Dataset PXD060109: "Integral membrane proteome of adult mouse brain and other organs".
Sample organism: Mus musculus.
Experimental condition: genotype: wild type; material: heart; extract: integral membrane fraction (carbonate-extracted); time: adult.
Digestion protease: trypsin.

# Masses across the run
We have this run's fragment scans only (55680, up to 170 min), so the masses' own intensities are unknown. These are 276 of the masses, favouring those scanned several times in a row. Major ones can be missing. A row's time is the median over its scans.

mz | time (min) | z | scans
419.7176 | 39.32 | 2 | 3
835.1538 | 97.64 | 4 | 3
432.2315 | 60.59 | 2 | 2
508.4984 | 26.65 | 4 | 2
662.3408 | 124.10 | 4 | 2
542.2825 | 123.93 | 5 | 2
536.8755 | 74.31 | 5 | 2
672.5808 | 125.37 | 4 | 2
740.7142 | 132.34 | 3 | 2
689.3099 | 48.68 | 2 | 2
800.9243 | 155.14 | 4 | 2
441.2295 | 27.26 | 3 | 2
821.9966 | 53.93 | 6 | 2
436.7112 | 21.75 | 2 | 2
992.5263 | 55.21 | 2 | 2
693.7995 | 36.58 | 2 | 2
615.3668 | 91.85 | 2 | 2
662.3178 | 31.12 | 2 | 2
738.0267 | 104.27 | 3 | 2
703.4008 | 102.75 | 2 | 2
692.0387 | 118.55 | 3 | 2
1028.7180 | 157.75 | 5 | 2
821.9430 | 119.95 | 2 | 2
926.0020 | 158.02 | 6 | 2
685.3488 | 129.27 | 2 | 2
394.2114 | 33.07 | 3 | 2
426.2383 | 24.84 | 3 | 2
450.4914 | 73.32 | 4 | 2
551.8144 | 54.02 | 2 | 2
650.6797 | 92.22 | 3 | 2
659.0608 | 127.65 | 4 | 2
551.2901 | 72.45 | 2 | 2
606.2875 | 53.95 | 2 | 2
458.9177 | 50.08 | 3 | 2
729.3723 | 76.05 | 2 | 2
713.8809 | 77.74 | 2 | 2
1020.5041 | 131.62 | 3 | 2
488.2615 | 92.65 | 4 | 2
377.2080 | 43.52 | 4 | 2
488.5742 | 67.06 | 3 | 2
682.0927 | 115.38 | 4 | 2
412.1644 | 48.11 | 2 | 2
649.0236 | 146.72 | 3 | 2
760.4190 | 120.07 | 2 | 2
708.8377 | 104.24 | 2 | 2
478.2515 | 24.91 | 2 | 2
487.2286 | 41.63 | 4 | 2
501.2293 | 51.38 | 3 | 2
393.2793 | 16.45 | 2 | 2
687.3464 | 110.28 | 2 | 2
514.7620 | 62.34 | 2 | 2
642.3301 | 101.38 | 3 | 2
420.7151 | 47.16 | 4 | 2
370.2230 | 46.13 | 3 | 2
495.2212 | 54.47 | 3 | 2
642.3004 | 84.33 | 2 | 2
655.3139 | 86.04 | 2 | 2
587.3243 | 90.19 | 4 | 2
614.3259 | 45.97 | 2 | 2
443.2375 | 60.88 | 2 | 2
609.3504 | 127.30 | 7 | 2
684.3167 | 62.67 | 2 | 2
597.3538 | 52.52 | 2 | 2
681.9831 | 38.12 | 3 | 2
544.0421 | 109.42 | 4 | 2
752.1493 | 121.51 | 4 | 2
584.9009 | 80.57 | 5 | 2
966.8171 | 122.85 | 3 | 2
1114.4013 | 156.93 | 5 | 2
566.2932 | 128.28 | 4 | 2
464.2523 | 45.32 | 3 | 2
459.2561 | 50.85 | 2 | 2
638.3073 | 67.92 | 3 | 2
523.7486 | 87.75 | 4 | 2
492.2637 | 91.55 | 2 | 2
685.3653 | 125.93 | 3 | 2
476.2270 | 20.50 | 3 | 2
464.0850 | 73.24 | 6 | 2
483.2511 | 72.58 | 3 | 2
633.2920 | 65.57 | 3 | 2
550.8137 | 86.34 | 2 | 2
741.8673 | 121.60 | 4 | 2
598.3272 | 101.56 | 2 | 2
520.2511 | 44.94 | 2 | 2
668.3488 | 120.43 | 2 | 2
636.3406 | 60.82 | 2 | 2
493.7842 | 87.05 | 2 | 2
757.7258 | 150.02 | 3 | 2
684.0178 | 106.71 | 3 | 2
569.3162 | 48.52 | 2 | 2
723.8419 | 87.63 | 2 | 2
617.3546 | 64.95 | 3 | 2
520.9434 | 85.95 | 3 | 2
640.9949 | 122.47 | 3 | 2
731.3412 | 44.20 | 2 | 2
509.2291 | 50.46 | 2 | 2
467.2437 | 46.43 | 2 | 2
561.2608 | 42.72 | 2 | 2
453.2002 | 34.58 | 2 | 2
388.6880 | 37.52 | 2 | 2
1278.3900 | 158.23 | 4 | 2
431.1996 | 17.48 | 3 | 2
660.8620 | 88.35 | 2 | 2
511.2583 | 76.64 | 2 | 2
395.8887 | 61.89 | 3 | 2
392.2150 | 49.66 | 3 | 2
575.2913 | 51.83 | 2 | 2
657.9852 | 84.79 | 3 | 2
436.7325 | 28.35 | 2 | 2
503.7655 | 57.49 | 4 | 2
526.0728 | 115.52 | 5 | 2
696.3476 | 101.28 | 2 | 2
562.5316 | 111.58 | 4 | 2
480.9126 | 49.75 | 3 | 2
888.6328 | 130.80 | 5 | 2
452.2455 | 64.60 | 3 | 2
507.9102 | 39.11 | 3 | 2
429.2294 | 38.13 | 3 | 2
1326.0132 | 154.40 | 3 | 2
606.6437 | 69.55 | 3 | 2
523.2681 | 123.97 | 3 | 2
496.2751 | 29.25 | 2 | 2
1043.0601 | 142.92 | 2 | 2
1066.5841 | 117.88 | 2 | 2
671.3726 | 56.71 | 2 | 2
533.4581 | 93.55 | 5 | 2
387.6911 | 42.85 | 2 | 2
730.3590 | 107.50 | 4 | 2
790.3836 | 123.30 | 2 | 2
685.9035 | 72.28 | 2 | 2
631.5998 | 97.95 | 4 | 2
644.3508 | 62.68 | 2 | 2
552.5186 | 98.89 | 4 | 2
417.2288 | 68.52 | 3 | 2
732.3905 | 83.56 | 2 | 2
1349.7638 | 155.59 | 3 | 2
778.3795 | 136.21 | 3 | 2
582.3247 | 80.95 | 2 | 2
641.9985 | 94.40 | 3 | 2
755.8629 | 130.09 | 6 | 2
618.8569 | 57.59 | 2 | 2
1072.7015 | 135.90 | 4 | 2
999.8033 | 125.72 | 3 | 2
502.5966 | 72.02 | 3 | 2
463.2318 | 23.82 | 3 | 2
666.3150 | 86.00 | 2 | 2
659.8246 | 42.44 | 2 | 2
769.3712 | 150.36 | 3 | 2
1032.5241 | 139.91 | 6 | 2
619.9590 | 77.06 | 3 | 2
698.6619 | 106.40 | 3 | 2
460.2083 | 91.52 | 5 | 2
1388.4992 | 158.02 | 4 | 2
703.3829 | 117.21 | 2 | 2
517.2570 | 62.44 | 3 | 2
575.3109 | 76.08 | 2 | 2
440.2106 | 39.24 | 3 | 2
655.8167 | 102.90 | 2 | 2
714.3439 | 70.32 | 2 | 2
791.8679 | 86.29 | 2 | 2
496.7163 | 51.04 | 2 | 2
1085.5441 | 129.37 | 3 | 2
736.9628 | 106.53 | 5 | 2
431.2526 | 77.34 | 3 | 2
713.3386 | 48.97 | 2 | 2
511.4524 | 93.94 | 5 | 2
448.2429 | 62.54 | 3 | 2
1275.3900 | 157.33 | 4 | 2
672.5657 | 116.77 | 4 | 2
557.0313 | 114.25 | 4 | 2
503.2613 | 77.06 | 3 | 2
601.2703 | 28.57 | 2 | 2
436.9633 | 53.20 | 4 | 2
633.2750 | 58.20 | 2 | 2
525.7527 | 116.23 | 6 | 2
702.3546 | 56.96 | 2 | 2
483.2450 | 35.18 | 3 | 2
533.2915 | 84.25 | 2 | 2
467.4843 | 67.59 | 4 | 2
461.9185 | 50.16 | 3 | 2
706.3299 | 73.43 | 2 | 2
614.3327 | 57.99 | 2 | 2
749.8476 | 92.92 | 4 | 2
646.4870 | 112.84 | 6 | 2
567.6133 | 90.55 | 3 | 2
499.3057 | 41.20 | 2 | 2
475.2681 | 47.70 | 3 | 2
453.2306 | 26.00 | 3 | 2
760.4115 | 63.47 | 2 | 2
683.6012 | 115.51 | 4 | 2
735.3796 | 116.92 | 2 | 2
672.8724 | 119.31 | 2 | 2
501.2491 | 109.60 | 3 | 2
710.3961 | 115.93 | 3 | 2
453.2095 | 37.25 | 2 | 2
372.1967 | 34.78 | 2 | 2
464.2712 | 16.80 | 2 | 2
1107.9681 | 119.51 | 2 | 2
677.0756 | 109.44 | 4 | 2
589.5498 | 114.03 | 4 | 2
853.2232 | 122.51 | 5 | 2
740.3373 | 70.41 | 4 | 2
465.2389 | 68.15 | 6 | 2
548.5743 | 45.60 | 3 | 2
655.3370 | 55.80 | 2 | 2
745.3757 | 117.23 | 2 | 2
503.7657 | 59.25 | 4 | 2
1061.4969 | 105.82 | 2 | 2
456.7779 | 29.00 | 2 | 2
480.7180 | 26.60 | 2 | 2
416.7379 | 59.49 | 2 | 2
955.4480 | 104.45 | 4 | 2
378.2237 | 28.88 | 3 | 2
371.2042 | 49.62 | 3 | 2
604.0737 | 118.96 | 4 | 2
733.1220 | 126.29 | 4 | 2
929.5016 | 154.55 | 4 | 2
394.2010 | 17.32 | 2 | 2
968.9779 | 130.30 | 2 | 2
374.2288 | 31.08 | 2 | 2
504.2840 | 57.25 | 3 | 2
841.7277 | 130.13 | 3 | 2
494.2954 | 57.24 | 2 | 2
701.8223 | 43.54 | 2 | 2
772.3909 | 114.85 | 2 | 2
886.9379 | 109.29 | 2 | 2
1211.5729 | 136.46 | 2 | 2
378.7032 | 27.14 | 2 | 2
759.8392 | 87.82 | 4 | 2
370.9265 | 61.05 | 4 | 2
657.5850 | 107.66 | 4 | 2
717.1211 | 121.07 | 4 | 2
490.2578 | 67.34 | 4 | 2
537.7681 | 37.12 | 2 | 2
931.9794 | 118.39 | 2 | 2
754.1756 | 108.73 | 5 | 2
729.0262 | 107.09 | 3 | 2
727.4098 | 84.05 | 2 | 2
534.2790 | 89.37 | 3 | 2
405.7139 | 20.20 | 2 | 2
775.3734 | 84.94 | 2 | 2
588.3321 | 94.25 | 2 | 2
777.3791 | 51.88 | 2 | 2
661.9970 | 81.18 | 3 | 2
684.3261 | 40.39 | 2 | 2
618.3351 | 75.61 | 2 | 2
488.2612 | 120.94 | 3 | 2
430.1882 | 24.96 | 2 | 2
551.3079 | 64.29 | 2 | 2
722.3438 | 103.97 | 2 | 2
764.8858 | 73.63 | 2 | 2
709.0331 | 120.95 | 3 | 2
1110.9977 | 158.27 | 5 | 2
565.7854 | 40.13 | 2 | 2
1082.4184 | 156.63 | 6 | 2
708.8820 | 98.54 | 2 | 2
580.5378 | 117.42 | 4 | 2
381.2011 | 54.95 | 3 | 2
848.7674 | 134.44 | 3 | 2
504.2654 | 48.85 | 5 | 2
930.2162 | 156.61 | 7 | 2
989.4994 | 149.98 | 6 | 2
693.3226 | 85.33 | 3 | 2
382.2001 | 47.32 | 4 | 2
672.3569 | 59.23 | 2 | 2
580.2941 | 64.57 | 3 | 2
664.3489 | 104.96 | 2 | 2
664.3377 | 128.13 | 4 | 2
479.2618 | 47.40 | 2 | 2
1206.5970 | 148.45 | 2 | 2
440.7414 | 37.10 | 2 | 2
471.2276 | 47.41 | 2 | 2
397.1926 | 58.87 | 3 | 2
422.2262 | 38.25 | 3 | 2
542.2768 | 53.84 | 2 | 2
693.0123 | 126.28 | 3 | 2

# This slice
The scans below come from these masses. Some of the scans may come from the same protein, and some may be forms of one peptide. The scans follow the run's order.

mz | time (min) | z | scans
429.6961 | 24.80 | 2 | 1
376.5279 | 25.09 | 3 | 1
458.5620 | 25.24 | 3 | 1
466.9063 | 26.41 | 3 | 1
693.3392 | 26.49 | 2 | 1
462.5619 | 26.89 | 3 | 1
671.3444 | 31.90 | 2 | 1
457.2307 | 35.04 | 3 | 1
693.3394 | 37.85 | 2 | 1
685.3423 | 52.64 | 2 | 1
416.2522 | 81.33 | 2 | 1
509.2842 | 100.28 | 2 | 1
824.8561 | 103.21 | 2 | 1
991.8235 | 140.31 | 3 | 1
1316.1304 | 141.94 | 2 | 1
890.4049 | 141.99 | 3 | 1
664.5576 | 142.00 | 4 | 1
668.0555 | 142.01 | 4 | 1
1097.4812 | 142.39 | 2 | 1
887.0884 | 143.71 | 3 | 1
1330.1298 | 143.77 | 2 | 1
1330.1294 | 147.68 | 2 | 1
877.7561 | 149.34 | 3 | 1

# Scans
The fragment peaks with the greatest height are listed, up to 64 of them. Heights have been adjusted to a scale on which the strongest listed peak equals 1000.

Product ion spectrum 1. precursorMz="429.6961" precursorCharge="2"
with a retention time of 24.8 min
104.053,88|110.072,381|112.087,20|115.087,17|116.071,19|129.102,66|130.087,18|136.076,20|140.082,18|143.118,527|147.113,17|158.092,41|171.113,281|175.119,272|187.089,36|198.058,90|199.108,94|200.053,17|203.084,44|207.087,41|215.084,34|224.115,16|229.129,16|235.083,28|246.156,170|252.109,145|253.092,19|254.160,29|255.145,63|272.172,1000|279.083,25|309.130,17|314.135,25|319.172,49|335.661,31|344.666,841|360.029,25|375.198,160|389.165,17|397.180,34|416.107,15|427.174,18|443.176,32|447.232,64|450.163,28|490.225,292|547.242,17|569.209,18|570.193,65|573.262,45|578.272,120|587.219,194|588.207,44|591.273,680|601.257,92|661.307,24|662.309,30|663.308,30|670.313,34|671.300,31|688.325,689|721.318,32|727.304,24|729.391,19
Peak identities: {"175.119": "y1 +R", "272.172": "y2 +P", "721.318": "y6", "252.109": "b2 +HN", "309.130": "b3 +G", "587.219": "b5 +YD", "158.092": "y1-NH3", "254.160": "y2-H2O", "255.145": "y2-NH3", "235.083": "b2-NH3", "569.209": "b5-H2O", "570.193": "b5-NH3", "224.115": "a2", "450.163": "internal-NGYD", "110.072": "immonium H", "112.087": "immonium R-NH3", "136.076": "immonium Y"}
Top hit: HNGYDPR
Assignment confidence: 0.98
Source protein: Creatine kinase S-type, mitochondrial (Ckmt2, Q6P8J7) (or a close relative)

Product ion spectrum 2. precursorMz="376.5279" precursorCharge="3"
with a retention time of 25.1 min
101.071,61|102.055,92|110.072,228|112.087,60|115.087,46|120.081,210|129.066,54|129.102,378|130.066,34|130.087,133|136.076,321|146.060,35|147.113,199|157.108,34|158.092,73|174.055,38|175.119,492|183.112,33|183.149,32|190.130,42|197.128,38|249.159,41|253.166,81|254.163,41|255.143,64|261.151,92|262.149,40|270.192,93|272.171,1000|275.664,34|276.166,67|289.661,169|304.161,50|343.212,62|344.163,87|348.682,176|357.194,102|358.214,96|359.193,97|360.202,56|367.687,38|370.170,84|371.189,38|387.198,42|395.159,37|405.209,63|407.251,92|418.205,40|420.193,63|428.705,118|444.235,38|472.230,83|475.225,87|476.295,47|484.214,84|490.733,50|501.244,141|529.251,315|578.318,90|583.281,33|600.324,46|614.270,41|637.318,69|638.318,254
Relative to scan 1, this peptide measures about 269.18 Da heavier. Shared peaks include that scan's y1 and y2. Shifted by that mass: that scan's b3 to 578.318 (b5 here).
Peak identities: {"175.119": "y1 +R", "272.171": "y2 +P", "387.198": "y3 +D", "270.192": "b2 +LR", "407.251": "b3 +H", "261.151": "b4²⁺ +N", "578.318": "b5 +G", "289.661": "b5²⁺", "371.189": "b6²⁺ +Y", "428.705": "b7²⁺ +D", "157.108": "y1-H2O", "158.092": "y1-NH3", "254.163": "y2-H2O", "255.143": "y2-NH3", "370.170": "y3-NH3", "253.166": "b2-NH3", "420.193": "b7-NH3²⁺", "110.072": "immonium H", "112.087": "immonium R-NH3", "136.076": "immonium Y"}
Top hit: LRHNGYDPR
Assignment confidence: 0.99
Source protein: Creatine kinase S-type, mitochondrial (Ckmt2, Q6P8J7)

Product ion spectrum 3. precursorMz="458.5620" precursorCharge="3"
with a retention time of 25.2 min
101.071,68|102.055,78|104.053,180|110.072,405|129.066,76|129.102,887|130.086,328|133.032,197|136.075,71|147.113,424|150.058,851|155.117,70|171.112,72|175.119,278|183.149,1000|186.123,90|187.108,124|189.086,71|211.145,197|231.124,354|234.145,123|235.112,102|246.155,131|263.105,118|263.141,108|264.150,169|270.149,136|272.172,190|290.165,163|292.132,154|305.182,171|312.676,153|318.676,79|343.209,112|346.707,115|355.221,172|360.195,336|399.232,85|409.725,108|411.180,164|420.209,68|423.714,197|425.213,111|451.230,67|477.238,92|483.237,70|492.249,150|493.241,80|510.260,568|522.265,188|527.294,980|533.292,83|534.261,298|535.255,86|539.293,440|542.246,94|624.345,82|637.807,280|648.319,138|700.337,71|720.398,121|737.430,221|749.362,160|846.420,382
Peak identities: {"147.113": "y1 +K", "234.145": "y2 +S", "305.182": "y3 +A", "420.209": "y4 +D", "533.292": "y5 +L", "648.319": "y6 +D", "749.362": "y7 +T", "846.420": "y8 +P", "423.714": "y8²⁺", "492.249": "y9²⁺ +H", "637.807": "y11²⁺ +M(+31.99)K", "263.105": "b2 +VM(+31.99)", "535.255": "b9²⁺", "129.102": "y1-H2O", "130.086": "y1-NH3", "483.237": "y9-H2O²⁺", "235.112": "a2", "542.246": "internal-PTDLD", "104.053": "immonium M", "110.072": "immonium H"}
Top hit: VM(+31.99)KHPTDLDASK
Assignment confidence: 0.90
Source protein: Creatine kinase S-type, mitochondrial (Ckmt2, Q6P8J7)

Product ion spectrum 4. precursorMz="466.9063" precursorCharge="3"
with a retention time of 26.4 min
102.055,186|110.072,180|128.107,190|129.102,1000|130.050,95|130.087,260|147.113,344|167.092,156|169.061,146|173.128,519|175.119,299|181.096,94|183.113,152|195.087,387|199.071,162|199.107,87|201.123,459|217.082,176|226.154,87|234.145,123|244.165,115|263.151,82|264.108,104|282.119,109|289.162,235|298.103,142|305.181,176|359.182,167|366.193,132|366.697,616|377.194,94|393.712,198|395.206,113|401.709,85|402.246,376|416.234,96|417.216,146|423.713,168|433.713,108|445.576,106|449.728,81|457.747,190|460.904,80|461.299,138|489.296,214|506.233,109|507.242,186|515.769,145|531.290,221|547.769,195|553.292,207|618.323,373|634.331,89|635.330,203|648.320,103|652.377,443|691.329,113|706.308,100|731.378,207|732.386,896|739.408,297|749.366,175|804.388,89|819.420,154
Relative to scan 3, the neutral mass is about 25.03 Da heavier. Shared peaks include that scan's y1, y2, y3, y6, y7 and y8²⁺. Shifted by that mass, divided by the ion's charge: that scan's b9²⁺ to 547.769.
Peak identities: {"147.113": "y1 +K", "234.145": "y2 +S", "305.181": "y3 +A", "648.320": "y6 +DLD", "749.366": "y7 +T", "423.713": "y8²⁺ +P", "416.234": "b3 +VMK(+57.02)", "553.292": "b4 +H", "433.713": "b7²⁺ +PTD", "547.769": "b9²⁺ +LD", "129.102": "y1-H2O", "130.087": "y1-NH3", "460.904": "precursor-H2O³⁺", "110.072": "immonium H"}
Top hit: VMK(+57.02)HPTDLDASK
Assignment confidence: 0.50
Other contenders: VMKH(+57.02)PTDLDASK 0.10; (+57.02)-VMKHPTDLDASK 0.10
The site of the modification is ambiguous.
Source protein: Creatine kinase S-type, mitochondrial (Ckmt2, Q6P8J7), if the peptide is right

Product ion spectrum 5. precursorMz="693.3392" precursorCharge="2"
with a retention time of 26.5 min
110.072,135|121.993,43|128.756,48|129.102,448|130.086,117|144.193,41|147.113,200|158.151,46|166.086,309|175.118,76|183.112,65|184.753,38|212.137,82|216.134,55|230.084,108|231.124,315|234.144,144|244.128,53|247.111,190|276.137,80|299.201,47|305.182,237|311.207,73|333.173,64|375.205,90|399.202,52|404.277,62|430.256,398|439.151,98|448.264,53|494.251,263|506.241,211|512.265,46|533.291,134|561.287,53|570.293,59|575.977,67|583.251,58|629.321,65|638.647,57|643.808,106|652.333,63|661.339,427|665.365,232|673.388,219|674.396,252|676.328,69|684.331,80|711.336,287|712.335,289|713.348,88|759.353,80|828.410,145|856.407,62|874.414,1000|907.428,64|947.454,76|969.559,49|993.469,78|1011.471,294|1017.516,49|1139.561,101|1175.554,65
Relative to scan 3, the neutral mass is about 12.00 Da heavier. Shared peaks include scan 3's y1, y2, y3 and y5. Shifted by that mass, divided by the ion's charge: that scan's y11²⁺ to 643.808.
Peak identities: {"147.113": "y1 +K", "234.144": "y2 +S", "305.182": "y3 +A", "533.291": "y5 +LD", "874.414": "y8 +PT(+27.99)D", "1011.471": "y9 +H", "506.241": "y9²⁺", "1139.561": "y10 +K", "570.293": "y10²⁺", "643.808": "y11²⁺ +M(+15.99)", "247.111": "b2 +VM(+15.99)", "375.205": "b3 +K", "512.265": "b4 +H", "129.102": "y1-H2O", "130.086": "y1-NH3", "216.134": "y2-H2O", "759.353": "y7-H2O", "856.407": "y8-H2O", "993.469": "y9-H2O", "561.287": "y10-H2O²⁺", "183.112": "b2-CH4SO", "311.207": "b3-CH4SO", "448.264": "b4-CH4SO", "494.251": "b4-H2O", "661.339": "precursor-CH4SO²⁺", "684.331": "precursor-H2O²⁺", "276.137": "internal-M(+15.99)K", "110.072": "immonium H"}
Top hit: VM(+15.99)KHPT(+27.99)DLDASK
Assignment confidence: 0.85
Source protein: Creatine kinase S-type, mitochondrial (Ckmt2, Q6P8J7)

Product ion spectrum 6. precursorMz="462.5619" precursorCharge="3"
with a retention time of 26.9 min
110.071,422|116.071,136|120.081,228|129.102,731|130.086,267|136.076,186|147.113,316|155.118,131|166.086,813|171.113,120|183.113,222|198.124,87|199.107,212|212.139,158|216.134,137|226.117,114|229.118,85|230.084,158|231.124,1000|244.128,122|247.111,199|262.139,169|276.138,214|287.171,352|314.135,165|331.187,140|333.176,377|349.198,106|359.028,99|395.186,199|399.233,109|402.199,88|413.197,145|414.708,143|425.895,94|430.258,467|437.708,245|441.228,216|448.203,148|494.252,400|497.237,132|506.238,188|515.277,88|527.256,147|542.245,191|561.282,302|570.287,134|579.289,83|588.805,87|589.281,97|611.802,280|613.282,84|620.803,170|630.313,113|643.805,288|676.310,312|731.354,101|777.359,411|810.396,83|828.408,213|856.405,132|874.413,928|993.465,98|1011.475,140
Same neutral mass as scan 5, in a different charge state and at about the same time. A modification may sit on another residue here, which would move the fragments between the two sites. Recurring here: that scan's b2, y1, y8, y9, y9²⁺, y10²⁺ and y11²⁺.
Peak identities: {"147.113": "y1 +K", "262.139": "y2 +S(+27.99)", "333.176": "y3 +A", "448.203": "y4 +D", "561.282": "y5 +L", "676.310": "y6 +D", "777.359": "y7 +T", "874.413": "y8 +P", "437.708": "y8²⁺", "1011.475": "y9 +H", "506.238": "y9²⁺", "570.287": "y10²⁺ +K", "643.805": "y11²⁺ +M(+15.99)", "247.111": "b2 +VM(+15.99)", "413.197": "b7²⁺", "527.256": "b9²⁺ +LD", "129.102": "y1-H2O", "130.086": "y1-NH3", "244.128": "y2-H2O", "856.405": "y8-H2O", "993.465": "y9-H2O", "497.237": "y9-H2O²⁺", "611.802": "y11-CH4SO²⁺", "183.113": "b2-CH4SO", "494.252": "b4-H2O", "441.228": "precursor-CH4SO³⁺", "171.113": "internal-PT-CO", "199.107": "internal-PT", "229.118": "internal-DL", "276.138": "internal-M(+15.99)K", "314.135": "internal-PTD", "542.245": "internal-PTDLD", "613.282": "internal-PTDLDA", "110.071": "immonium H"}
Top hit: VM(+15.99)KHPTDLDAS(+27.99)K
Assignment confidence: 0.90
Source protein: Creatine kinase S-type, mitochondrial (Ckmt2, Q6P8J7)

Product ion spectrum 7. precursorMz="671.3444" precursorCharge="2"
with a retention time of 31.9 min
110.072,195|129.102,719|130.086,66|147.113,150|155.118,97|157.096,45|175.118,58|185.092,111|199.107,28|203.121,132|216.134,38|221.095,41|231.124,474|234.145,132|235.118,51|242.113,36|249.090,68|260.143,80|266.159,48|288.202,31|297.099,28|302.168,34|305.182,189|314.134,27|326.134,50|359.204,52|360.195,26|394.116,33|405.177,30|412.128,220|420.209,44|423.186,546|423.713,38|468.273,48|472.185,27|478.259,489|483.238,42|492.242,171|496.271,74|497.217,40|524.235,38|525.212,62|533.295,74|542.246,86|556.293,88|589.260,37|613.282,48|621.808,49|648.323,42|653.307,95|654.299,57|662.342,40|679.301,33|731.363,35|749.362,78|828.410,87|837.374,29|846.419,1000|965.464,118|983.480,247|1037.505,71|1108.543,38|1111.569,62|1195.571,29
Relative to scan 3, this peptide measures about 31.99 Da lighter. Recurring here: scan 3's y3, y4, y5, y6, y7, y8, y8²⁺ and y9²⁺. Shifted by that mass, divided by the ion's charge: scan 3's y11²⁺ to 621.808.
Peak identities: {"147.113": "y1 +K", "234.145": "y2 +S", "305.182": "y3 +A", "420.209": "y4 +D", "533.295": "y5 +L", "648.323": "y6 +D", "749.362": "y7 +T", "846.419": "y8 +P", "423.713": "y8²⁺", "983.480": "y9 +H", "492.242": "y9²⁺", "1111.569": "y10 +K", "556.293": "y10²⁺", "621.808": "y11²⁺ +M", "496.271": "b4", "1037.505": "b9", "1108.543": "b10 +A", "1195.571": "b11 +S", "129.102": "y1-H2O", "130.086": "y1-NH3", "216.134": "y2-H2O", "731.363": "y7-H2O", "828.410": "y8-H2O", "965.464": "y9-H2O", "483.238": "y9-H2O²⁺", "478.259": "b4-H2O", "203.121": "a2", "468.273": "a4", "662.342": "precursor-H2O²⁺", "199.107": "internal-PT", "235.118": "internal-HP", "260.143": "internal-MK", "266.159": "internal-KH", "314.134": "internal-PTD", "542.246": "internal-PTDLD", "613.282": "internal-PTDLDA", "110.072": "immonium H"}
Top hit: VMKHPTDLDASK
Assignment confidence: 0.99
Source protein: Creatine kinase S-type, mitochondrial (Ckmt2, Q6P8J7)

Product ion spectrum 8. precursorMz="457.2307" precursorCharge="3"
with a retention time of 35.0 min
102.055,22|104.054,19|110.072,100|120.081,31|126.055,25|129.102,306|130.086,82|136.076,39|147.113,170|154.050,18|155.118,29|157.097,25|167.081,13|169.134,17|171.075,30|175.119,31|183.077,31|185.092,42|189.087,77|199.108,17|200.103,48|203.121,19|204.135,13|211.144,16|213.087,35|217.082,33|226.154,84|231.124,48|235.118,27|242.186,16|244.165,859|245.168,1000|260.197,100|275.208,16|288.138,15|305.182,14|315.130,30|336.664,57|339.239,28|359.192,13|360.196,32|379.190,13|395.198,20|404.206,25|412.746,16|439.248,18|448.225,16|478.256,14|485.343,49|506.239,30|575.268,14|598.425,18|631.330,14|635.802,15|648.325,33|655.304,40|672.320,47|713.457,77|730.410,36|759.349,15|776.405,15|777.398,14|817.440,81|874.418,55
Peak identities: {"147.113": "y1 +K", "305.182": "y3 +AS", "648.325": "y6 +DLD", "874.418": "y8 +PT(+27.99)", "506.239": "y9²⁺ +H", "635.802": "y11²⁺ +MK", "129.102": "y1-H2O", "130.086": "y1-NH3", "759.349": "y7-H2O", "478.256": "b4-H2O", "203.121": "a2", "104.054": "immonium M", "110.072": "immonium H"}
Top hit: VMKHPT(+27.99)DLDASK
Assignment confidence: 0.40
Source protein: Creatine kinase S-type, mitochondrial (Ckmt2, Q6P8J7), if the peptide is right

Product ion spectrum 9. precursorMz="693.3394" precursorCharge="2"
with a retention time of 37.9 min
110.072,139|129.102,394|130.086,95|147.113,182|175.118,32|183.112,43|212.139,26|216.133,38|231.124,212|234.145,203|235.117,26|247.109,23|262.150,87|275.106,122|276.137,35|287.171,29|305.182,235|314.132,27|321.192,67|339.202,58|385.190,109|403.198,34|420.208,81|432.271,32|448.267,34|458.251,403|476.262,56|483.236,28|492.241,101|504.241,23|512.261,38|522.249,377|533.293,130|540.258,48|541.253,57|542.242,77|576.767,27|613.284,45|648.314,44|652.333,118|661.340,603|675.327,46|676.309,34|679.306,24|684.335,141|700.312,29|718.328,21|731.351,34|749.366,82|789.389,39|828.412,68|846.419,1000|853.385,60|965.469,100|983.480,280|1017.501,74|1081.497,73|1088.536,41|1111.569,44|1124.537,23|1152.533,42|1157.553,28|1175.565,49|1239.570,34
Same precursor as scan 5, but 11 min later. A modification may sit on another residue here, which would move the fragments between the two sites. Recurring here: scan 5's y1, y2, y3 and y5.
Peak identities: {"147.113": "y1 +K", "234.145": "y2 +S", "305.182": "y3 +A", "420.208": "y4 +D", "533.293": "y5 +L", "648.314": "y6 +D", "749.366": "y7 +T", "846.419": "y8 +P", "983.480": "y9 +H", "492.241": "y9²⁺", "1111.569": "y10 +K", "275.106": "b2 +(+27.99)-VM(+15.99)", "403.198": "b3 +K", "540.258": "b4 +H", "853.385": "b7 +PTD", "1081.497": "b9 +LD", "541.253": "b9²⁺", "1152.533": "b10 +A", "576.767": "b10²⁺", "1239.570": "b11 +S", "129.102": "y1-H2O", "130.086": "y1-NH3", "216.133": "y2-H2O", "287.171": "y3-H2O", "731.351": "y7-H2O", "828.412": "y8-H2O", "965.469": "y9-H2O", "483.236": "y9-H2O²⁺", "339.202": "b3-CH4SO", "385.190": "b3-H2O", "476.262": "b4-CH4SO", "522.249": "b4-H2O", "789.389": "b7-CH4SO", "1017.501": "b9-CH4SO", "1088.536": "b10-CH4SO", "1175.565": "b11-CH4SO", "247.109": "a2", "512.261": "a4", "1124.537": "a10", "661.340": "precursor-CH4SO²⁺", "684.335": "precursor-H2O²⁺", "235.117": "internal-HP", "276.137": "internal-M(+15.99)K", "314.132": "internal-PTD", "542.242": "internal-PTDLD", "613.284": "internal-PTDLDA", "110.072": "immonium H"}
Top hit: (+27.99)-VM(+15.99)KHPTDLDASK
Assignment confidence: 0.80
Source protein: Creatine kinase S-type, mitochondrial (Ckmt2, Q6P8J7), if the peptide is right

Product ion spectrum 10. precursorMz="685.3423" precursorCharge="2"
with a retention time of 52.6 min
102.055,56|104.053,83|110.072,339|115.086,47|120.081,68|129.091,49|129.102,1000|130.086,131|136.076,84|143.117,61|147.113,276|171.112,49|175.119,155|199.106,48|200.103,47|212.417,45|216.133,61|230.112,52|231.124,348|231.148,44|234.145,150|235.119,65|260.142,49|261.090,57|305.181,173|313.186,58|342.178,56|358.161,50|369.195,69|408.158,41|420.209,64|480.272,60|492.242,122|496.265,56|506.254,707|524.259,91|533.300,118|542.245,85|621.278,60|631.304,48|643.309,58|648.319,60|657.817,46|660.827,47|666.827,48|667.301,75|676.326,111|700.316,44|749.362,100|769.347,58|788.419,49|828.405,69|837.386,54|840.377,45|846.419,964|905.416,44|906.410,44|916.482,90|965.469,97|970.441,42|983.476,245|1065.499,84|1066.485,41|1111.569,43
Relative to scan 5, the neutral mass is about 15.99 Da lighter. Shared peaks include that scan's y1, y2 and y3.
Peak identities: {"147.113": "y1 +K", "234.145": "y2 +S", "305.181": "y3 +A", "420.209": "y4 +D", "648.319": "y6 +DL", "749.362": "y7 +T", "846.419": "y8 +P", "983.476": "y9 +H", "492.242": "y9²⁺", "1111.569": "y10 +K", "524.259": "b4", "837.386": "b7 +PTD", "1065.499": "b9 +LD", "129.102": "y1-H2O", "130.086": "y1-NH3", "216.133": "y2-H2O", "828.405": "y8-H2O", "965.469": "y9-H2O", "369.195": "b3-H2O", "506.254": "b4-H2O", "496.265": "a4", "171.112": "internal-PT-CO", "199.106": "internal-PT", "235.119": "internal-HP", "260.142": "internal-MK", "542.245": "internal-PTDLD", "104.053": "immonium M", "110.072": "immonium H"}
Top hit: (+27.99)-VMKHPTDLDASK
Assignment confidence: 0.85
Source protein: Creatine kinase S-type, mitochondrial (Ckmt2, Q6P8J7)

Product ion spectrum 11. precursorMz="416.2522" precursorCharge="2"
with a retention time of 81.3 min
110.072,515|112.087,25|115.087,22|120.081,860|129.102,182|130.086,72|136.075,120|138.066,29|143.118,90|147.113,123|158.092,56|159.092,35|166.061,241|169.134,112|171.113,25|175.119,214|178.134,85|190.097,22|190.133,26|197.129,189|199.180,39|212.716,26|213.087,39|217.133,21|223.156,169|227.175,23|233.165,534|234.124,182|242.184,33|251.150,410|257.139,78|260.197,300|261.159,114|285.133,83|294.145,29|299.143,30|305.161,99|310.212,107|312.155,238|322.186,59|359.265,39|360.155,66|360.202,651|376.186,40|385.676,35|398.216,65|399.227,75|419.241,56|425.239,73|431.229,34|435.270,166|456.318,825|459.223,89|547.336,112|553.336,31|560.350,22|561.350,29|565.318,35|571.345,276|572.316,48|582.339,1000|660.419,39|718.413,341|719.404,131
Peak identities: {"147.113": "y1 +K", "260.197": "y2 +I", "359.265": "y3 +V", "456.318": "y4 +P", "571.345": "y5 +D", "718.413": "y6 +F", "261.159": "b2 +LF", "376.186": "b3 +D", "129.102": "y1-H2O", "130.086": "y1-NH3", "242.184": "y2-H2O", "553.336": "y5-H2O", "233.165": "a2", "310.212": "internal-PVI", "312.155": "internal-DPV", "360.155": "internal-FDP", "425.239": "internal-DPVI", "459.223": "internal-FDPV", "120.081": "immonium F"}
Top hit: LFDPVIK
Assignment confidence: 0.99
Source protein: Creatine kinase S-type, mitochondrial (Ckmt2, Q6P8J7)

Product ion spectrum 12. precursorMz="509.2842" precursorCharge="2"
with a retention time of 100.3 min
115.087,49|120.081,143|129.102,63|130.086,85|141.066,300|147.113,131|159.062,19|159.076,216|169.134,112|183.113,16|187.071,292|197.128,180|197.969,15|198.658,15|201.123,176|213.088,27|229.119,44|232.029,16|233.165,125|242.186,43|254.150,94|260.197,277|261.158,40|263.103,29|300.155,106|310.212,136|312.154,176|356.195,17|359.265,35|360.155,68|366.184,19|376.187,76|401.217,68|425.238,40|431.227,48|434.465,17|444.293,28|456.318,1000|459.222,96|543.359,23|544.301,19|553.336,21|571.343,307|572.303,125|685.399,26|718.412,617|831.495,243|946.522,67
Against scan 11, this peptide measures about 186.06 Da heavier. Recurring here: that scan's y1, y2, y3, y4, y5 and y6.
Peak identities: {"147.113": "y1 +K", "260.197": "y2 +I", "359.265": "y3 +V", "456.318": "y4 +P", "571.343": "y5 +D", "718.412": "y6 +F", "831.495": "y7 +L", "946.522": "y8 +D", "187.071": "b2 +AD", "300.155": "b3 +L", "129.102": "y1-H2O", "130.086": "y1-NH3", "242.186": "y2-H2O", "553.336": "y5-H2O", "159.076": "a2", "169.134": "internal-PV-CO", "197.128": "internal-PV", "201.123": "internal-DL-CO", "213.088": "internal-DP", "229.119": "internal-DL", "233.165": "internal-LF-CO", "261.158": "internal-LF", "263.103": "internal-FD", "310.212": "internal-PVI", "312.154": "internal-DPV", "360.155": "internal-FDP", "376.187": "internal-DLF", "425.238": "internal-DPVI", "459.222": "internal-FDPV", "120.081": "immonium F"}
Top hit: ADLFDPVIK
Assignment confidence: 0.99
Source protein: Creatine kinase S-type, mitochondrial (Ckmt2, Q6P8J7)

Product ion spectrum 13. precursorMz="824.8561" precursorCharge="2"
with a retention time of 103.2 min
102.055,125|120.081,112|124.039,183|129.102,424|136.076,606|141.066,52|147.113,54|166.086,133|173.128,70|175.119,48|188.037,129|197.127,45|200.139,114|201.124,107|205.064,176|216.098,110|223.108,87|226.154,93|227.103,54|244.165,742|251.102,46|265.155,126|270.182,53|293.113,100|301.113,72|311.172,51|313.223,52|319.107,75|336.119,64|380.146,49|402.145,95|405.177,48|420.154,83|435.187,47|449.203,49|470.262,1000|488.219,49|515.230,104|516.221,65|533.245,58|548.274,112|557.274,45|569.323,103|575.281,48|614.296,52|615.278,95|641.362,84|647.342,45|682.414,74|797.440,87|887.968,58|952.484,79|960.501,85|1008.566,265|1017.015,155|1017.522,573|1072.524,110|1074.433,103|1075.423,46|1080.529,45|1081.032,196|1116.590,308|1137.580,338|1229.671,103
Peak identities: {"166.086": "y1 +F", "265.155": "y2 +V", "1074.433": "y9", "201.124": "b2 +TV", "405.177": "b4 +GM(+15.99)", "575.281": "b6 +VA", "557.274": "b6-H2O", "614.296": "b7-H2O", "173.128": "a2", "102.055": "immonium E", "120.081": "immonium F", "136.076": "immonium Y"}
Top hit: TVGM(+15.99)VAGDEESYEVF
Assignment confidence: 0.85
Source protein: Creatine kinase S-type, mitochondrial (Ckmt2, Q6P8J7)

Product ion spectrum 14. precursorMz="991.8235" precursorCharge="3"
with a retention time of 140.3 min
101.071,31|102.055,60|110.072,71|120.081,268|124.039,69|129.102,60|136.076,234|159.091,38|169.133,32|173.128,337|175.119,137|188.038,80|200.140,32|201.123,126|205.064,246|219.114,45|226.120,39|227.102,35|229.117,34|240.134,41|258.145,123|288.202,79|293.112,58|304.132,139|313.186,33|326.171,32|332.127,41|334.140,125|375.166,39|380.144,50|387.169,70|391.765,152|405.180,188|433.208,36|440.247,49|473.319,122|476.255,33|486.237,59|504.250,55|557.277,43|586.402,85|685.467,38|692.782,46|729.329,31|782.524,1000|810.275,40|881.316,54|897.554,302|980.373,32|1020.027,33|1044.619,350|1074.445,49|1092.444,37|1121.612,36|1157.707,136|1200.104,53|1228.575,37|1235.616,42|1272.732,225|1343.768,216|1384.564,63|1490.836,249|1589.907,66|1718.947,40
Compared with scan 13, this peptide measures about 1324.75 Da heavier. Shared peaks include scan 13's b2 and b4. Moved by the same mass: that scan's y1 to 1490.836 (y12 here), y2 to 1589.907 (y13 here).
Peak identities: {"175.119": "y1 +R", "288.202": "y2 +L", "473.319": "y3 +K(+57.02)", "586.402": "y4 +I", "685.467": "y5 +V", "782.524": "y6 +P", "391.765": "y6²⁺", "897.554": "y7 +D", "1044.619": "y8 +F", "1157.707": "y9 +L", "1272.732": "y10 +D", "1343.768": "y11 +A", "1490.836": "y12 +F", "1589.907": "y13 +V", "1718.947": "y14 +E", "1235.616": "y21²⁺", "201.123": "b2 +TV", "258.145": "b3 +G", "405.180": "b4 +M(+15.99)", "504.250": "b5 +V", "1092.444": "b11", "1384.564": "b13 +YE", "240.134": "b3-H2O", "387.169": "b4-H2O", "440.247": "b5-CH4SO", "486.237": "b5-H2O", "557.277": "b6-H2O", "729.329": "b8-H2O", "1074.445": "b11-H2O", "173.128": "a2", "476.255": "a5", "205.064": "internal-GM(+15.99)", "219.114": "internal-FA", "229.117": "internal-EV", "293.112": "internal-YE", "304.132": "internal-VGM(+15.99)", "334.140": "internal-FAD", "380.144": "internal-ESY", "433.208": "internal-VFAD", "102.055": "immonium E", "120.081": "immonium F", "136.076": "immonium Y"}
Top hit: TVGM(+15.99)VAGDEESYEVFADLFDPVIK(+57.02)LR
Assignment confidence: 0.90
Source protein: Creatine kinase S-type, mitochondrial (Ckmt2, Q6P8J7)

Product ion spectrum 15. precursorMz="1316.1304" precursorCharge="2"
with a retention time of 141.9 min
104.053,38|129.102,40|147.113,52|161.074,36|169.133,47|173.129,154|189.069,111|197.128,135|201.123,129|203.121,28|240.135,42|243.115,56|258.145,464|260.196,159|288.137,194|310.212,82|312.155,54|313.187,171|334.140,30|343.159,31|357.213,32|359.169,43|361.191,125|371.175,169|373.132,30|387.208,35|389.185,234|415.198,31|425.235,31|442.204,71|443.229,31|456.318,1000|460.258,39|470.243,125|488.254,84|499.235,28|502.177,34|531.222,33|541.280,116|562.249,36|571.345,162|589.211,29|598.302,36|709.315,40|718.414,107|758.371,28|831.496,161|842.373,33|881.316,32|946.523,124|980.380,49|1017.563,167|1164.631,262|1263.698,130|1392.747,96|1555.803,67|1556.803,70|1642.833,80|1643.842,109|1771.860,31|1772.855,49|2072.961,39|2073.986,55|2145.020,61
Relative to scan 12, the neutral mass is about 1613.69 Da heavier. The peaks in common include that scan's y1, y2, y4, y5, y6, y7 and y8.
Peak identities: {"147.113": "y1 +K", "260.196": "y2 +I", "456.318": "y4 +PV", "571.345": "y5 +D", "718.414": "y6 +F", "831.496": "y7 +L", "946.523": "y8 +D", "1017.563": "y9 +A", "1164.631": "y10 +F", "1263.698": "y11 +V", "1392.747": "y12 +E", "1555.803": "y13 +Y", "1642.833": "y14 +S", "2072.961": "y18", "201.123": "b2 +TV", "258.145": "b3 +G", "389.185": "b4 +M", "488.254": "b5 +V", "129.102": "y1-H2O", "240.135": "b3-H2O", "371.175": "b4-H2O", "470.243": "b5-H2O", "541.280": "b6-H2O", "598.302": "b7-H2O", "842.373": "b9-H2O", "173.129": "a2", "361.191": "a4", "460.258": "a5", "161.074": "internal-GM-CO", "169.133": "internal-PV-CO", "189.069": "internal-GM", "197.128": "internal-PV", "288.137": "internal-VGM", "310.212": "internal-PVI", "312.155": "internal-DPV", "334.140": "internal-FAD", "343.159": "internal-VAGD", "387.208": "internal-VGMV", "104.053": "immonium M", "1556.803": "y13+i", "1643.842": "y14+i"}
Top hit: TVGMVAGDEESYEVFADLFDPVIK
Assignment confidence: 0.99
Source protein: Creatine kinase S-type, mitochondrial (Ckmt2, Q6P8J7)

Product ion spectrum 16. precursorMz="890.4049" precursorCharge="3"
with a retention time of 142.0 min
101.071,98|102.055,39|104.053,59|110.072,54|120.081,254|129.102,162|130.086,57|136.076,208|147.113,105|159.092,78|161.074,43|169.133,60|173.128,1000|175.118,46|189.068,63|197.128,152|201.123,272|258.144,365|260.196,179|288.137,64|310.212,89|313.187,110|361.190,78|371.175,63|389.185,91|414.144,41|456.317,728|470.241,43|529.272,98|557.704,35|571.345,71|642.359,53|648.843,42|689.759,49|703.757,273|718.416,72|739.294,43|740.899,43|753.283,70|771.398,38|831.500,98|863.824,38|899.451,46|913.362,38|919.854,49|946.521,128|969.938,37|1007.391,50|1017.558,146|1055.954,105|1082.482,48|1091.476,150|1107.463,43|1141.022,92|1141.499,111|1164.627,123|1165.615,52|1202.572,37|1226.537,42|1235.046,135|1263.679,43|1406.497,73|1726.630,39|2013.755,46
Compared with scan 15, the neutral mass is about 37.95 Da heavier. Shared peaks include scan 15's y2, y4, y5, y6, y7, y8, y9 and y10.
Peak identities: {"147.113": "y1 +K", "260.196": "y2 +I", "456.317": "y4 +PV", "571.345": "y5 +D", "718.416": "y6 +F", "831.500": "y7 +L", "946.521": "y8 +D", "1017.558": "y9 +A", "1164.627": "y10 +F", "969.938": "y16²⁺", "1055.954": "y18²⁺ +GD", "1091.476": "y19²⁺ +A", "1141.022": "y20²⁺ +V", "1235.046": "y22²⁺ +GM", "201.123": "b2 +TV", "258.144": "b3 +G", "389.185": "b4 +M", "1406.497": "b13", "129.102": "y1-H2O", "130.086": "y1-NH3", "1082.482": "y19-H2O²⁺", "1226.537": "y22-NH3²⁺", "371.175": "b4-H2O", "470.241": "b5-H2O", "173.128": "a2", "361.190": "a4", "161.074": "internal-GM-CO", "169.133": "internal-PV-CO", "189.068": "internal-GM", "197.128": "internal-PV", "288.137": "internal-VGM", "310.212": "internal-PVI", "102.055": "immonium E", "104.053": "immonium M", "120.081": "immonium F", "136.076": "immonium Y"}
Top hit: TVGMVAGDEESYEVFADLFDPVIK plus a calcium ion in place of two protons (+37.947 Da), site not determined
Assignment confidence: 0.90
Source protein: Creatine kinase S-type, mitochondrial (Ckmt2, Q6P8J7)

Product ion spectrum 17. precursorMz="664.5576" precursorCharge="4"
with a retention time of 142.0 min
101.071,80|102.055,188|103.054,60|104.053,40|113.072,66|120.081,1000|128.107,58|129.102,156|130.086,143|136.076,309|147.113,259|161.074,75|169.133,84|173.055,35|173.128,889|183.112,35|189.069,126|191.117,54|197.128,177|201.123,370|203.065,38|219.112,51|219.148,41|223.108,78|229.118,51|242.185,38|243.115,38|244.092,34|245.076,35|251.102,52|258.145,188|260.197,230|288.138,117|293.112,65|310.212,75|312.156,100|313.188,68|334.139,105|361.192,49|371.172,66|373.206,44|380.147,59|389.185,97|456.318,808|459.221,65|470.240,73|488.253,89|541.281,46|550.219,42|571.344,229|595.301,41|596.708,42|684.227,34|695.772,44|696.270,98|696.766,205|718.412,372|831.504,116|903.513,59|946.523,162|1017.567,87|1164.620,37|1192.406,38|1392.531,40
Against scan 15, this peptide measures about 23.96 Da heavier. Shared peaks include that scan's y2, y4, y5, y6, y7, y8, y9 and y10.
Peak identities: {"147.113": "y1 +K", "260.197": "y2 +I", "456.318": "y4 +PV", "571.344": "y5 +D", "718.412": "y6 +F", "831.504": "y7 +L", "946.523": "y8 +D", "1017.567": "y9 +A", "1164.620": "y10 +F", "201.123": "b2 +TV", "258.145": "b3 +G", "389.185": "b4 +M", "488.253": "b5 +V", "1392.531": "b13", "129.102": "y1-H2O", "130.086": "y1-NH3", "242.185": "y2-H2O", "183.112": "b2-H2O", "371.172": "b4-H2O", "470.240": "b5-H2O", "541.281": "b6-H2O", "173.128": "a2", "361.192": "a4", "161.074": "internal-GM-CO", "169.133": "internal-PV-CO", "173.055": "internal-GD", "189.069": "internal-GM", "191.117": "internal-FA-CO", "197.128": "internal-PV", "219.112": "internal-FA", "223.108": "internal-SY-CO", "229.118": "internal-EV", "244.092": "internal-AGD", "251.102": "internal-SY", "288.138": "internal-VGM", "293.112": "internal-YE", "310.212": "internal-PVI", "312.156": "internal-DPV", "334.139": "internal-FAD", "380.147": "internal-ESY", "459.221": "internal-FDPV", "102.055": "immonium E", "104.053": "immonium M", "120.081": "immonium F", "136.076": "immonium Y"}
Top hit: TVGMVAGDEESYEVFADLFDPVIK with an aluminium ion in place of three protons (+23.958 Da); the site is not settled
Assignment confidence: 0.90
Source protein: Creatine kinase S-type, mitochondrial (Ckmt2, Q6P8J7)

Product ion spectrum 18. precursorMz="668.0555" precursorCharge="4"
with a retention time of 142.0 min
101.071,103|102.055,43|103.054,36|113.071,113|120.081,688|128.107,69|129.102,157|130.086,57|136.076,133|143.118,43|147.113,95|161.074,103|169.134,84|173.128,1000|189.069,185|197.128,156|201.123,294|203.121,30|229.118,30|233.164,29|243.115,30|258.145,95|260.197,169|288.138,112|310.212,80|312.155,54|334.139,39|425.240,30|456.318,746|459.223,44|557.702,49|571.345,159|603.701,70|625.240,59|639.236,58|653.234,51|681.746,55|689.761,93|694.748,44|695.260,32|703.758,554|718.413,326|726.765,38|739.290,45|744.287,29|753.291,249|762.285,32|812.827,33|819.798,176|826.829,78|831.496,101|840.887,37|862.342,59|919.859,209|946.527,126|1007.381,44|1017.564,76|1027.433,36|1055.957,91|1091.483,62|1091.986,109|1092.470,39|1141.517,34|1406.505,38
Same neutral mass as scan 16, in a different charge state and at about the same time. A modification may sit on another residue here, which would move the fragments between the two sites. The peaks in common include that scan's y4, y5, y6, y7, y8, y9, y18²⁺ and y19²⁺.
Peak identities: {"147.113": "y1 +K", "260.197": "y2 +I", "456.318": "y4 +PV", "571.345": "y5 +D", "718.413": "y6 +F", "831.496": "y7 +L", "946.527": "y8 +D", "1017.564": "y9 +A", "1055.957": "y18²⁺", "1091.483": "y19²⁺ +A", "201.123": "b2 +TV", "258.145": "b3 +G", "1406.505": "b13", "129.102": "y1-H2O", "130.086": "y1-NH3", "173.128": "a2", "161.074": "internal-GM-CO", "169.134": "internal-PV-CO", "189.069": "internal-GM", "197.128": "internal-PV", "229.118": "internal-EV", "288.138": "internal-VGM", "310.212": "internal-PVI", "312.155": "internal-DPV", "334.139": "internal-FAD", "425.240": "internal-DPVI", "459.223": "internal-FDPV", "102.055": "immonium E", "120.081": "immonium F", "136.076": "immonium Y", "1091.986": "y19²⁺+i"}
Top hit: TVGMVAGDEESYEVFADLFDPVIK with a calcium ion in place of two protons (+37.947 Da); the site is not settled
Assignment confidence: 0.90
Source protein: Creatine kinase S-type, mitochondrial (Ckmt2, Q6P8J7)

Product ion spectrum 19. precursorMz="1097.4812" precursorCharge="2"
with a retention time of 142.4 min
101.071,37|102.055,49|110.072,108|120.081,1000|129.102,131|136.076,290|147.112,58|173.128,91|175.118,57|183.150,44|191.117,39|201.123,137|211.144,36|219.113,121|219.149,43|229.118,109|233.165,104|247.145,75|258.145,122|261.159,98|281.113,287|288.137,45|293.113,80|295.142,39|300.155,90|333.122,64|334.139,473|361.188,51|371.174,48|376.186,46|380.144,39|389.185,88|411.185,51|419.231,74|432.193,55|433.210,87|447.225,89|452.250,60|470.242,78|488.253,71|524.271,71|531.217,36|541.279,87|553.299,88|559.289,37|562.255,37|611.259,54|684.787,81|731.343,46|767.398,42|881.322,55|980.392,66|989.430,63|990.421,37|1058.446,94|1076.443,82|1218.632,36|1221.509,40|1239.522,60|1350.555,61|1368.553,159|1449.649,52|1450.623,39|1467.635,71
Relative to scan 15, this peptide measures about 437.30 Da lighter. Shared peaks include that scan's b2, b3, b4 and b5. Shifted by that mass: scan 15's y6 to 281.113 (y2 here).
Peak identities: {"281.113": "y2 +FD", "201.123": "b2 +TV", "258.145": "b3 +G", "389.185": "b4 +M", "488.253": "b5 +V", "559.289": "b6 +A", "731.343": "b8 +GD", "989.430": "b10 +EE", "1076.443": "b11 +S", "1239.522": "b12 +Y", "1368.553": "b13 +E", "1467.635": "b14 +V", "376.186": "y3-H2O", "562.255": "y5-H2O", "371.174": "b4-H2O", "470.242": "b5-H2O", "541.279": "b6-H2O", "1058.446": "b11-H2O", "1221.509": "b12-H2O", "1350.555": "b13-H2O", "173.128": "a2", "361.188": "a4", "191.117": "internal-FA-CO", "219.113": "internal-FA", "219.149": "internal-VF-CO", "229.118": "internal-EV", "233.165": "internal-LF-CO", "247.145": "internal-VF", "261.159": "internal-LF", "288.137": "internal-VGM", "293.113": "internal-YE", "300.155": "internal-ADL", "334.139": "internal-FAD", "380.144": "internal-ESY", "433.210": "internal-VFAD", "447.225": "internal-EVFA", "102.055": "immonium E", "120.081": "immonium F", "136.076": "immonium Y"}
Top hit: TVGMVAGDEESYEVFADLFD
Assignment confidence: 0.99
Source protein: Creatine kinase S-type, mitochondrial (Ckmt2, Q6P8J7)

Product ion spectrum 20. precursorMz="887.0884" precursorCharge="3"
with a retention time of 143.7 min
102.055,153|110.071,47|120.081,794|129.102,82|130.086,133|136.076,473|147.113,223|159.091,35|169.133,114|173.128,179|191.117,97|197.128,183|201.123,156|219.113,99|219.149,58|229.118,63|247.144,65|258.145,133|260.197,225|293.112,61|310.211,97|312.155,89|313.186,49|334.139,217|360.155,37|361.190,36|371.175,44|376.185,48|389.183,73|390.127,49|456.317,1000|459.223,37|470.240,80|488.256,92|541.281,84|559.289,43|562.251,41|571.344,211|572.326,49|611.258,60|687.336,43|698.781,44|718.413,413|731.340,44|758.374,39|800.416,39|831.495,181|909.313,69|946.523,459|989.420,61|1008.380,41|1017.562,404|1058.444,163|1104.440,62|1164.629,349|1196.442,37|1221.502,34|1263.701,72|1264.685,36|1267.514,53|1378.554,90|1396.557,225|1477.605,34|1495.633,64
Against scan 15, this peptide measures about 28.00 Da heavier. Shared peaks include scan 15's y4, y5, y6, y7, y8, y9, y10 and y11.
Peak identities: {"147.113": "y1 +K", "260.197": "y2 +I", "456.317": "y4 +PV", "571.344": "y5 +D", "718.413": "y6 +F", "831.495": "y7 +L", "946.523": "y8 +D", "1017.562": "y9 +A", "1164.629": "y10 +F", "1263.701": "y11 +V", "201.123": "b2 +TV", "258.145": "b3 +G", "389.183": "b4 +M", "488.256": "b5 +V", "559.289": "b6 +A", "731.340": "b8 +GD", "989.420": "b10 +EE", "1267.514": "b12 +S(+27.99)Y", "1396.557": "b13 +E", "1495.633": "b14 +V", "129.102": "y1-H2O", "130.086": "y1-NH3", "371.175": "b4-H2O", "470.240": "b5-H2O", "541.281": "b6-H2O", "1378.554": "b13-H2O", "1477.605": "b14-H2O", "173.128": "a2", "361.190": "a4", "169.133": "internal-PV-CO", "191.117": "internal-FA-CO", "197.128": "internal-PV", "219.113": "internal-FA", "219.149": "internal-VF-CO", "229.118": "internal-EV", "247.144": "internal-VF", "293.112": "internal-YE", "310.211": "internal-PVI", "312.155": "internal-DPV", "334.139": "internal-FAD", "360.155": "internal-FDP", "376.185": "internal-EVF", "459.223": "internal-FDPV", "102.055": "immonium E", "120.081": "immonium F", "136.076": "immonium Y"}
Top hit: TVGMVAGDEES(+27.99)YEVFADLFDPVIK
Assignment confidence: 0.80
Source protein: Creatine kinase S-type, mitochondrial (Ckmt2, Q6P8J7), if the peptide is right

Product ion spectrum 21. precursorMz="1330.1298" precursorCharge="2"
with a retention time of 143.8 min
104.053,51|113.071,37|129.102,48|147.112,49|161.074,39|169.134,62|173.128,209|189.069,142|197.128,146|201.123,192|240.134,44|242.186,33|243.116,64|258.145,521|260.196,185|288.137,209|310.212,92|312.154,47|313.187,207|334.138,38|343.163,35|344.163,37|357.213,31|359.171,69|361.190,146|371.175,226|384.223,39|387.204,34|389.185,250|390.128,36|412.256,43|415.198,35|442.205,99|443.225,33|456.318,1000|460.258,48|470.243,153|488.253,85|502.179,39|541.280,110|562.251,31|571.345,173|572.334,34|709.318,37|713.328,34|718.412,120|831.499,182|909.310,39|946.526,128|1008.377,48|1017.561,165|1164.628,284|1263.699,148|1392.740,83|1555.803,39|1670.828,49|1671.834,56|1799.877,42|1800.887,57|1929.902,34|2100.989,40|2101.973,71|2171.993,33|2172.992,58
Against scan 15, this peptide measures about 28.00 Da heavier. Recurring here: scan 15's y6, y7, y8, y9, y10, y11, y12 and y13. Moved by the same mass: scan 15's y14 to 1670.828.
Peak identities: {"147.112": "y1 +K", "260.196": "y2 +I", "456.318": "y4 +PV", "571.345": "y5 +D", "718.412": "y6 +F", "831.499": "y7 +L", "946.526": "y8 +D", "1017.561": "y9 +A", "1164.628": "y10 +F", "1263.699": "y11 +V", "1392.740": "y12 +E", "1555.803": "y13 +Y", "1670.828": "y14 +S(+27.99)", "1799.877": "y15 +E", "2171.993": "y19", "201.123": "b2 +TV", "258.145": "b3 +G", "389.185": "b4 +M", "488.253": "b5 +V", "129.102": "y1-H2O", "242.186": "y2-H2O", "240.134": "b3-H2O", "371.175": "b4-H2O", "470.243": "b5-H2O", "541.280": "b6-H2O", "713.328": "b8-H2O", "173.128": "a2", "361.190": "a4", "460.258": "a5", "161.074": "internal-GM-CO", "169.134": "internal-PV-CO", "189.069": "internal-GM", "197.128": "internal-PV", "288.137": "internal-VGM", "310.212": "internal-PVI", "312.154": "internal-DPV", "334.138": "internal-FAD", "343.163": "internal-VAGD", "387.204": "internal-VGMV", "104.053": "immonium M", "1671.834": "y14+i", "1800.887": "y15+i", "2172.992": "y19+i"}
Top hit: TVGMVAGDEES(+27.99)YEVFADLFDPVIK
Assignment confidence: 0.90
Source protein: Creatine kinase S-type, mitochondrial (Ckmt2, Q6P8J7)

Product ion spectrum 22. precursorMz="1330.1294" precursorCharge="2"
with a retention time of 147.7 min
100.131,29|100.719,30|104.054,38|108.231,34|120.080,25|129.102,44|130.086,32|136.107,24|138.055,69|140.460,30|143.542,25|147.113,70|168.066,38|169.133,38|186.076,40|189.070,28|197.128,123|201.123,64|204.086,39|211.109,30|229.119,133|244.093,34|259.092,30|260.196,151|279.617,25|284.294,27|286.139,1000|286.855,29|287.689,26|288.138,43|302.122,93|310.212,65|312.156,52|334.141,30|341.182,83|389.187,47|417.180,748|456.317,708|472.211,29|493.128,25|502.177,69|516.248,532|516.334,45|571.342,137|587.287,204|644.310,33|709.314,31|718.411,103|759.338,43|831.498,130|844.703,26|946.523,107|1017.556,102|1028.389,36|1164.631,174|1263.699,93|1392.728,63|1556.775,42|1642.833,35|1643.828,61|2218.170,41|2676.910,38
Same precursor as scan 21, but 4 min later. A modification may sit on another residue here, which would move the fragments between the two sites. The peaks in common include that scan's y5, y6, y7, y8, y9, y10, y11 and y12.
Peak identities: {"147.113": "y1 +K", "260.196": "y2 +I", "456.317": "y4 +PV", "571.342": "y5 +D", "718.411": "y6 +F", "831.498": "y7 +L", "946.523": "y8 +D", "1017.556": "y9 +A", "1164.631": "y10 +F", "1263.699": "y11 +V", "1392.728": "y12 +E", "1642.833": "y14 +SY", "229.119": "b2 +(+27.99)-TV", "286.139": "b3 +G", "417.180": "b4 +M", "516.248": "b5 +V", "587.287": "b6 +A", "644.310": "b7 +G", "759.338": "b8 +D", "129.102": "y1-H2O", "130.086": "y1-NH3", "211.109": "b2-H2O", "201.123": "a2", "389.187": "a4", "169.133": "internal-PV-CO", "189.070": "internal-GM", "197.128": "internal-PV", "244.093": "internal-AGD", "259.092": "internal-EE", "288.138": "internal-VGM", "310.212": "internal-PVI", "312.156": "internal-DPV", "334.141": "internal-FAD", "104.054": "immonium M", "120.080": "immonium F", "1643.828": "y14+i"}
Top hit: (+27.99)-TVGMVAGDEESYEVFADLFDPVIK
Assignment confidence: 0.90
Source protein: Creatine kinase S-type, mitochondrial (Ckmt2, Q6P8J7)

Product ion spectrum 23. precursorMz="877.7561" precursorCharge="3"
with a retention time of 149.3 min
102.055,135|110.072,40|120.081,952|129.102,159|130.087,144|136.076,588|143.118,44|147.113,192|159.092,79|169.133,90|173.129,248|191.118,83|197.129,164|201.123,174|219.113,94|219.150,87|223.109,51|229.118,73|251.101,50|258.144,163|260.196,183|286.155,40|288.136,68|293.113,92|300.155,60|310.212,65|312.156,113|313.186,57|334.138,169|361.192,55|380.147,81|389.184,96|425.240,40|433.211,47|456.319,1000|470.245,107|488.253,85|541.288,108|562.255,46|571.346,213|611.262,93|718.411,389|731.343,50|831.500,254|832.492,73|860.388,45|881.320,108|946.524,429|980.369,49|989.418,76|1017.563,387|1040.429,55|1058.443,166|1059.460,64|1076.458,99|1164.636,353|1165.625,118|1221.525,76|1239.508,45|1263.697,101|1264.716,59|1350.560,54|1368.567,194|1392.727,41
Same neutral mass as scan 15, in a different charge state, but 7 min later. Shared peaks include scan 15's y5, y6, y7, y8, y9, y10, y11 and y12.
Peak identities: {"147.113": "y1 +K", "260.196": "y2 +I", "456.319": "y4 +PV", "571.346": "y5 +D", "718.411": "y6 +F", "831.500": "y7 +L", "946.524": "y8 +D", "1017.563": "y9 +A", "1164.636": "y10 +F", "1263.697": "y11 +V", "1392.727": "y12 +E", "201.123": "b2 +TV", "258.144": "b3 +G", "389.184": "b4 +M", "488.253": "b5 +V", "731.343": "b8 +AGD", "860.388": "b9 +E", "989.418": "b10 +E", "1076.458": "b11 +S", "1239.508": "b12 +Y", "1368.567": "b13 +E", "129.102": "y1-H2O", "130.087": "y1-NH3", "470.245": "b5-H2O", "541.288": "b6-H2O", "1058.443": "b11-H2O", "1221.525": "b12-H2O", "1350.560": "b13-H2O", "173.129": "a2", "361.192": "a4", "169.133": "internal-PV-CO", "191.118": "internal-FA-CO", "197.129": "internal-PV", "219.113": "internal-FA", "223.109": "internal-SY-CO", "229.118": "internal-EV", "251.101": "internal-SY", "288.136": "internal-VGM", "293.113": "internal-YE", "300.155": "internal-ADL", "310.212": "internal-PVI", "312.156": "internal-DPV", "334.138": "internal-FAD", "380.147": "internal-ESY", "425.240": "internal-DPVI", "433.211": "internal-VFAD", "102.055": "immonium E", "120.081": "immonium F", "136.076": "immonium Y"}
Top hit: TVGMVAGDEESYEVFADLFDPVIK
Assignment confidence: 0.99
Source protein: Creatine kinase S-type, mitochondrial (Ckmt2, Q6P8J7)

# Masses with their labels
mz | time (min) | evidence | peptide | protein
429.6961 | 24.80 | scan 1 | HNGYDPR | Ckmt2 (or a close relative)
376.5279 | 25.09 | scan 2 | LRHNGYDPR | Ckmt2
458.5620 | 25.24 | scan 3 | VM(+31.99)KHPTDLDASK | Ckmt2
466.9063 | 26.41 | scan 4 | VMK(+57.02)HPTDLDASK (uncertain) | Ckmt2, if the peptide is right
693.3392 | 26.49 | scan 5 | VM(+15.99)KHPT(+27.99)DLDASK | Ckmt2
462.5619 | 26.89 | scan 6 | VM(+15.99)KHPTDLDAS(+27.99)K | Ckmt2
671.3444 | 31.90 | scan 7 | VMKHPTDLDASK | Ckmt2
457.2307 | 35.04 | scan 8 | VMKHPT(+27.99)DLDASK (only a guess) | Ckmt2, if the peptide is right
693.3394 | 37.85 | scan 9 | (+27.99)-VM(+15.99)KHPTDLDASK (uncertain) | Ckmt2, if the peptide is right
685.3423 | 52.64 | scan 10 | (+27.99)-VMKHPTDLDASK | Ckmt2
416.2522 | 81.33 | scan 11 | LFDPVIK | Ckmt2
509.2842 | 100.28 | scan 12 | ADLFDPVIK | Ckmt2
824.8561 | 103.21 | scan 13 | TVGM(+15.99)VAGDEESYEVF | Ckmt2
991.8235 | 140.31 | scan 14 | TVGM(+15.99)VAGDEESYEVFADLFDPVIK(+57.02)LR | Ckmt2
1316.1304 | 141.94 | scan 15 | TVGMVAGDEESYEVFADLFDPVIK | Ckmt2
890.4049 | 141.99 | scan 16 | TVGMVAGDEESYEVFADLFDPVIK plus a calcium ion in place of two protons (+37.947 Da), site not determined | Ckmt2
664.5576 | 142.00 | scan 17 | TVGMVAGDEESYEVFADLFDPVIK + an aluminium ion in place of three protons (+23.958 Da) (site open) | Ckmt2
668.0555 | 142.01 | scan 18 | TVGMVAGDEESYEVFADLFDPVIK plus a calcium ion in place of two protons (+37.947 Da), site not determined | Ckmt2
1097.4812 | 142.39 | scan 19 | TVGMVAGDEESYEVFADLFD | Ckmt2
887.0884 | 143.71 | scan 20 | TVGMVAGDEES(+27.99)YEVFADLFDPVIK (uncertain) | Ckmt2, if the peptide is right
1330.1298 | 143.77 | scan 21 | TVGMVAGDEES(+27.99)YEVFADLFDPVIK | Ckmt2
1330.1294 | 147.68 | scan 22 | (+27.99)-TVGMVAGDEESYEVFADLFDPVIK | Ckmt2
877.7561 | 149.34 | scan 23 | TVGMVAGDEESYEVFADLFDPVIK | Ckmt2

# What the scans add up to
- Scans 1, 2, 3, 5, 6, 7, 10, 11, 12, 13, 14, 15, 16, 17, 18, 19, 21, 22 and 23: 9 peptides of Creatine kinase S-type, mitochondrial (Ckmt2, Q6P8J7). These scans cover residues 105-149 of its 419 residues. 1 of the peptides could also come from a close relative. Scans 4, 8, 9 and 20 may belong here too.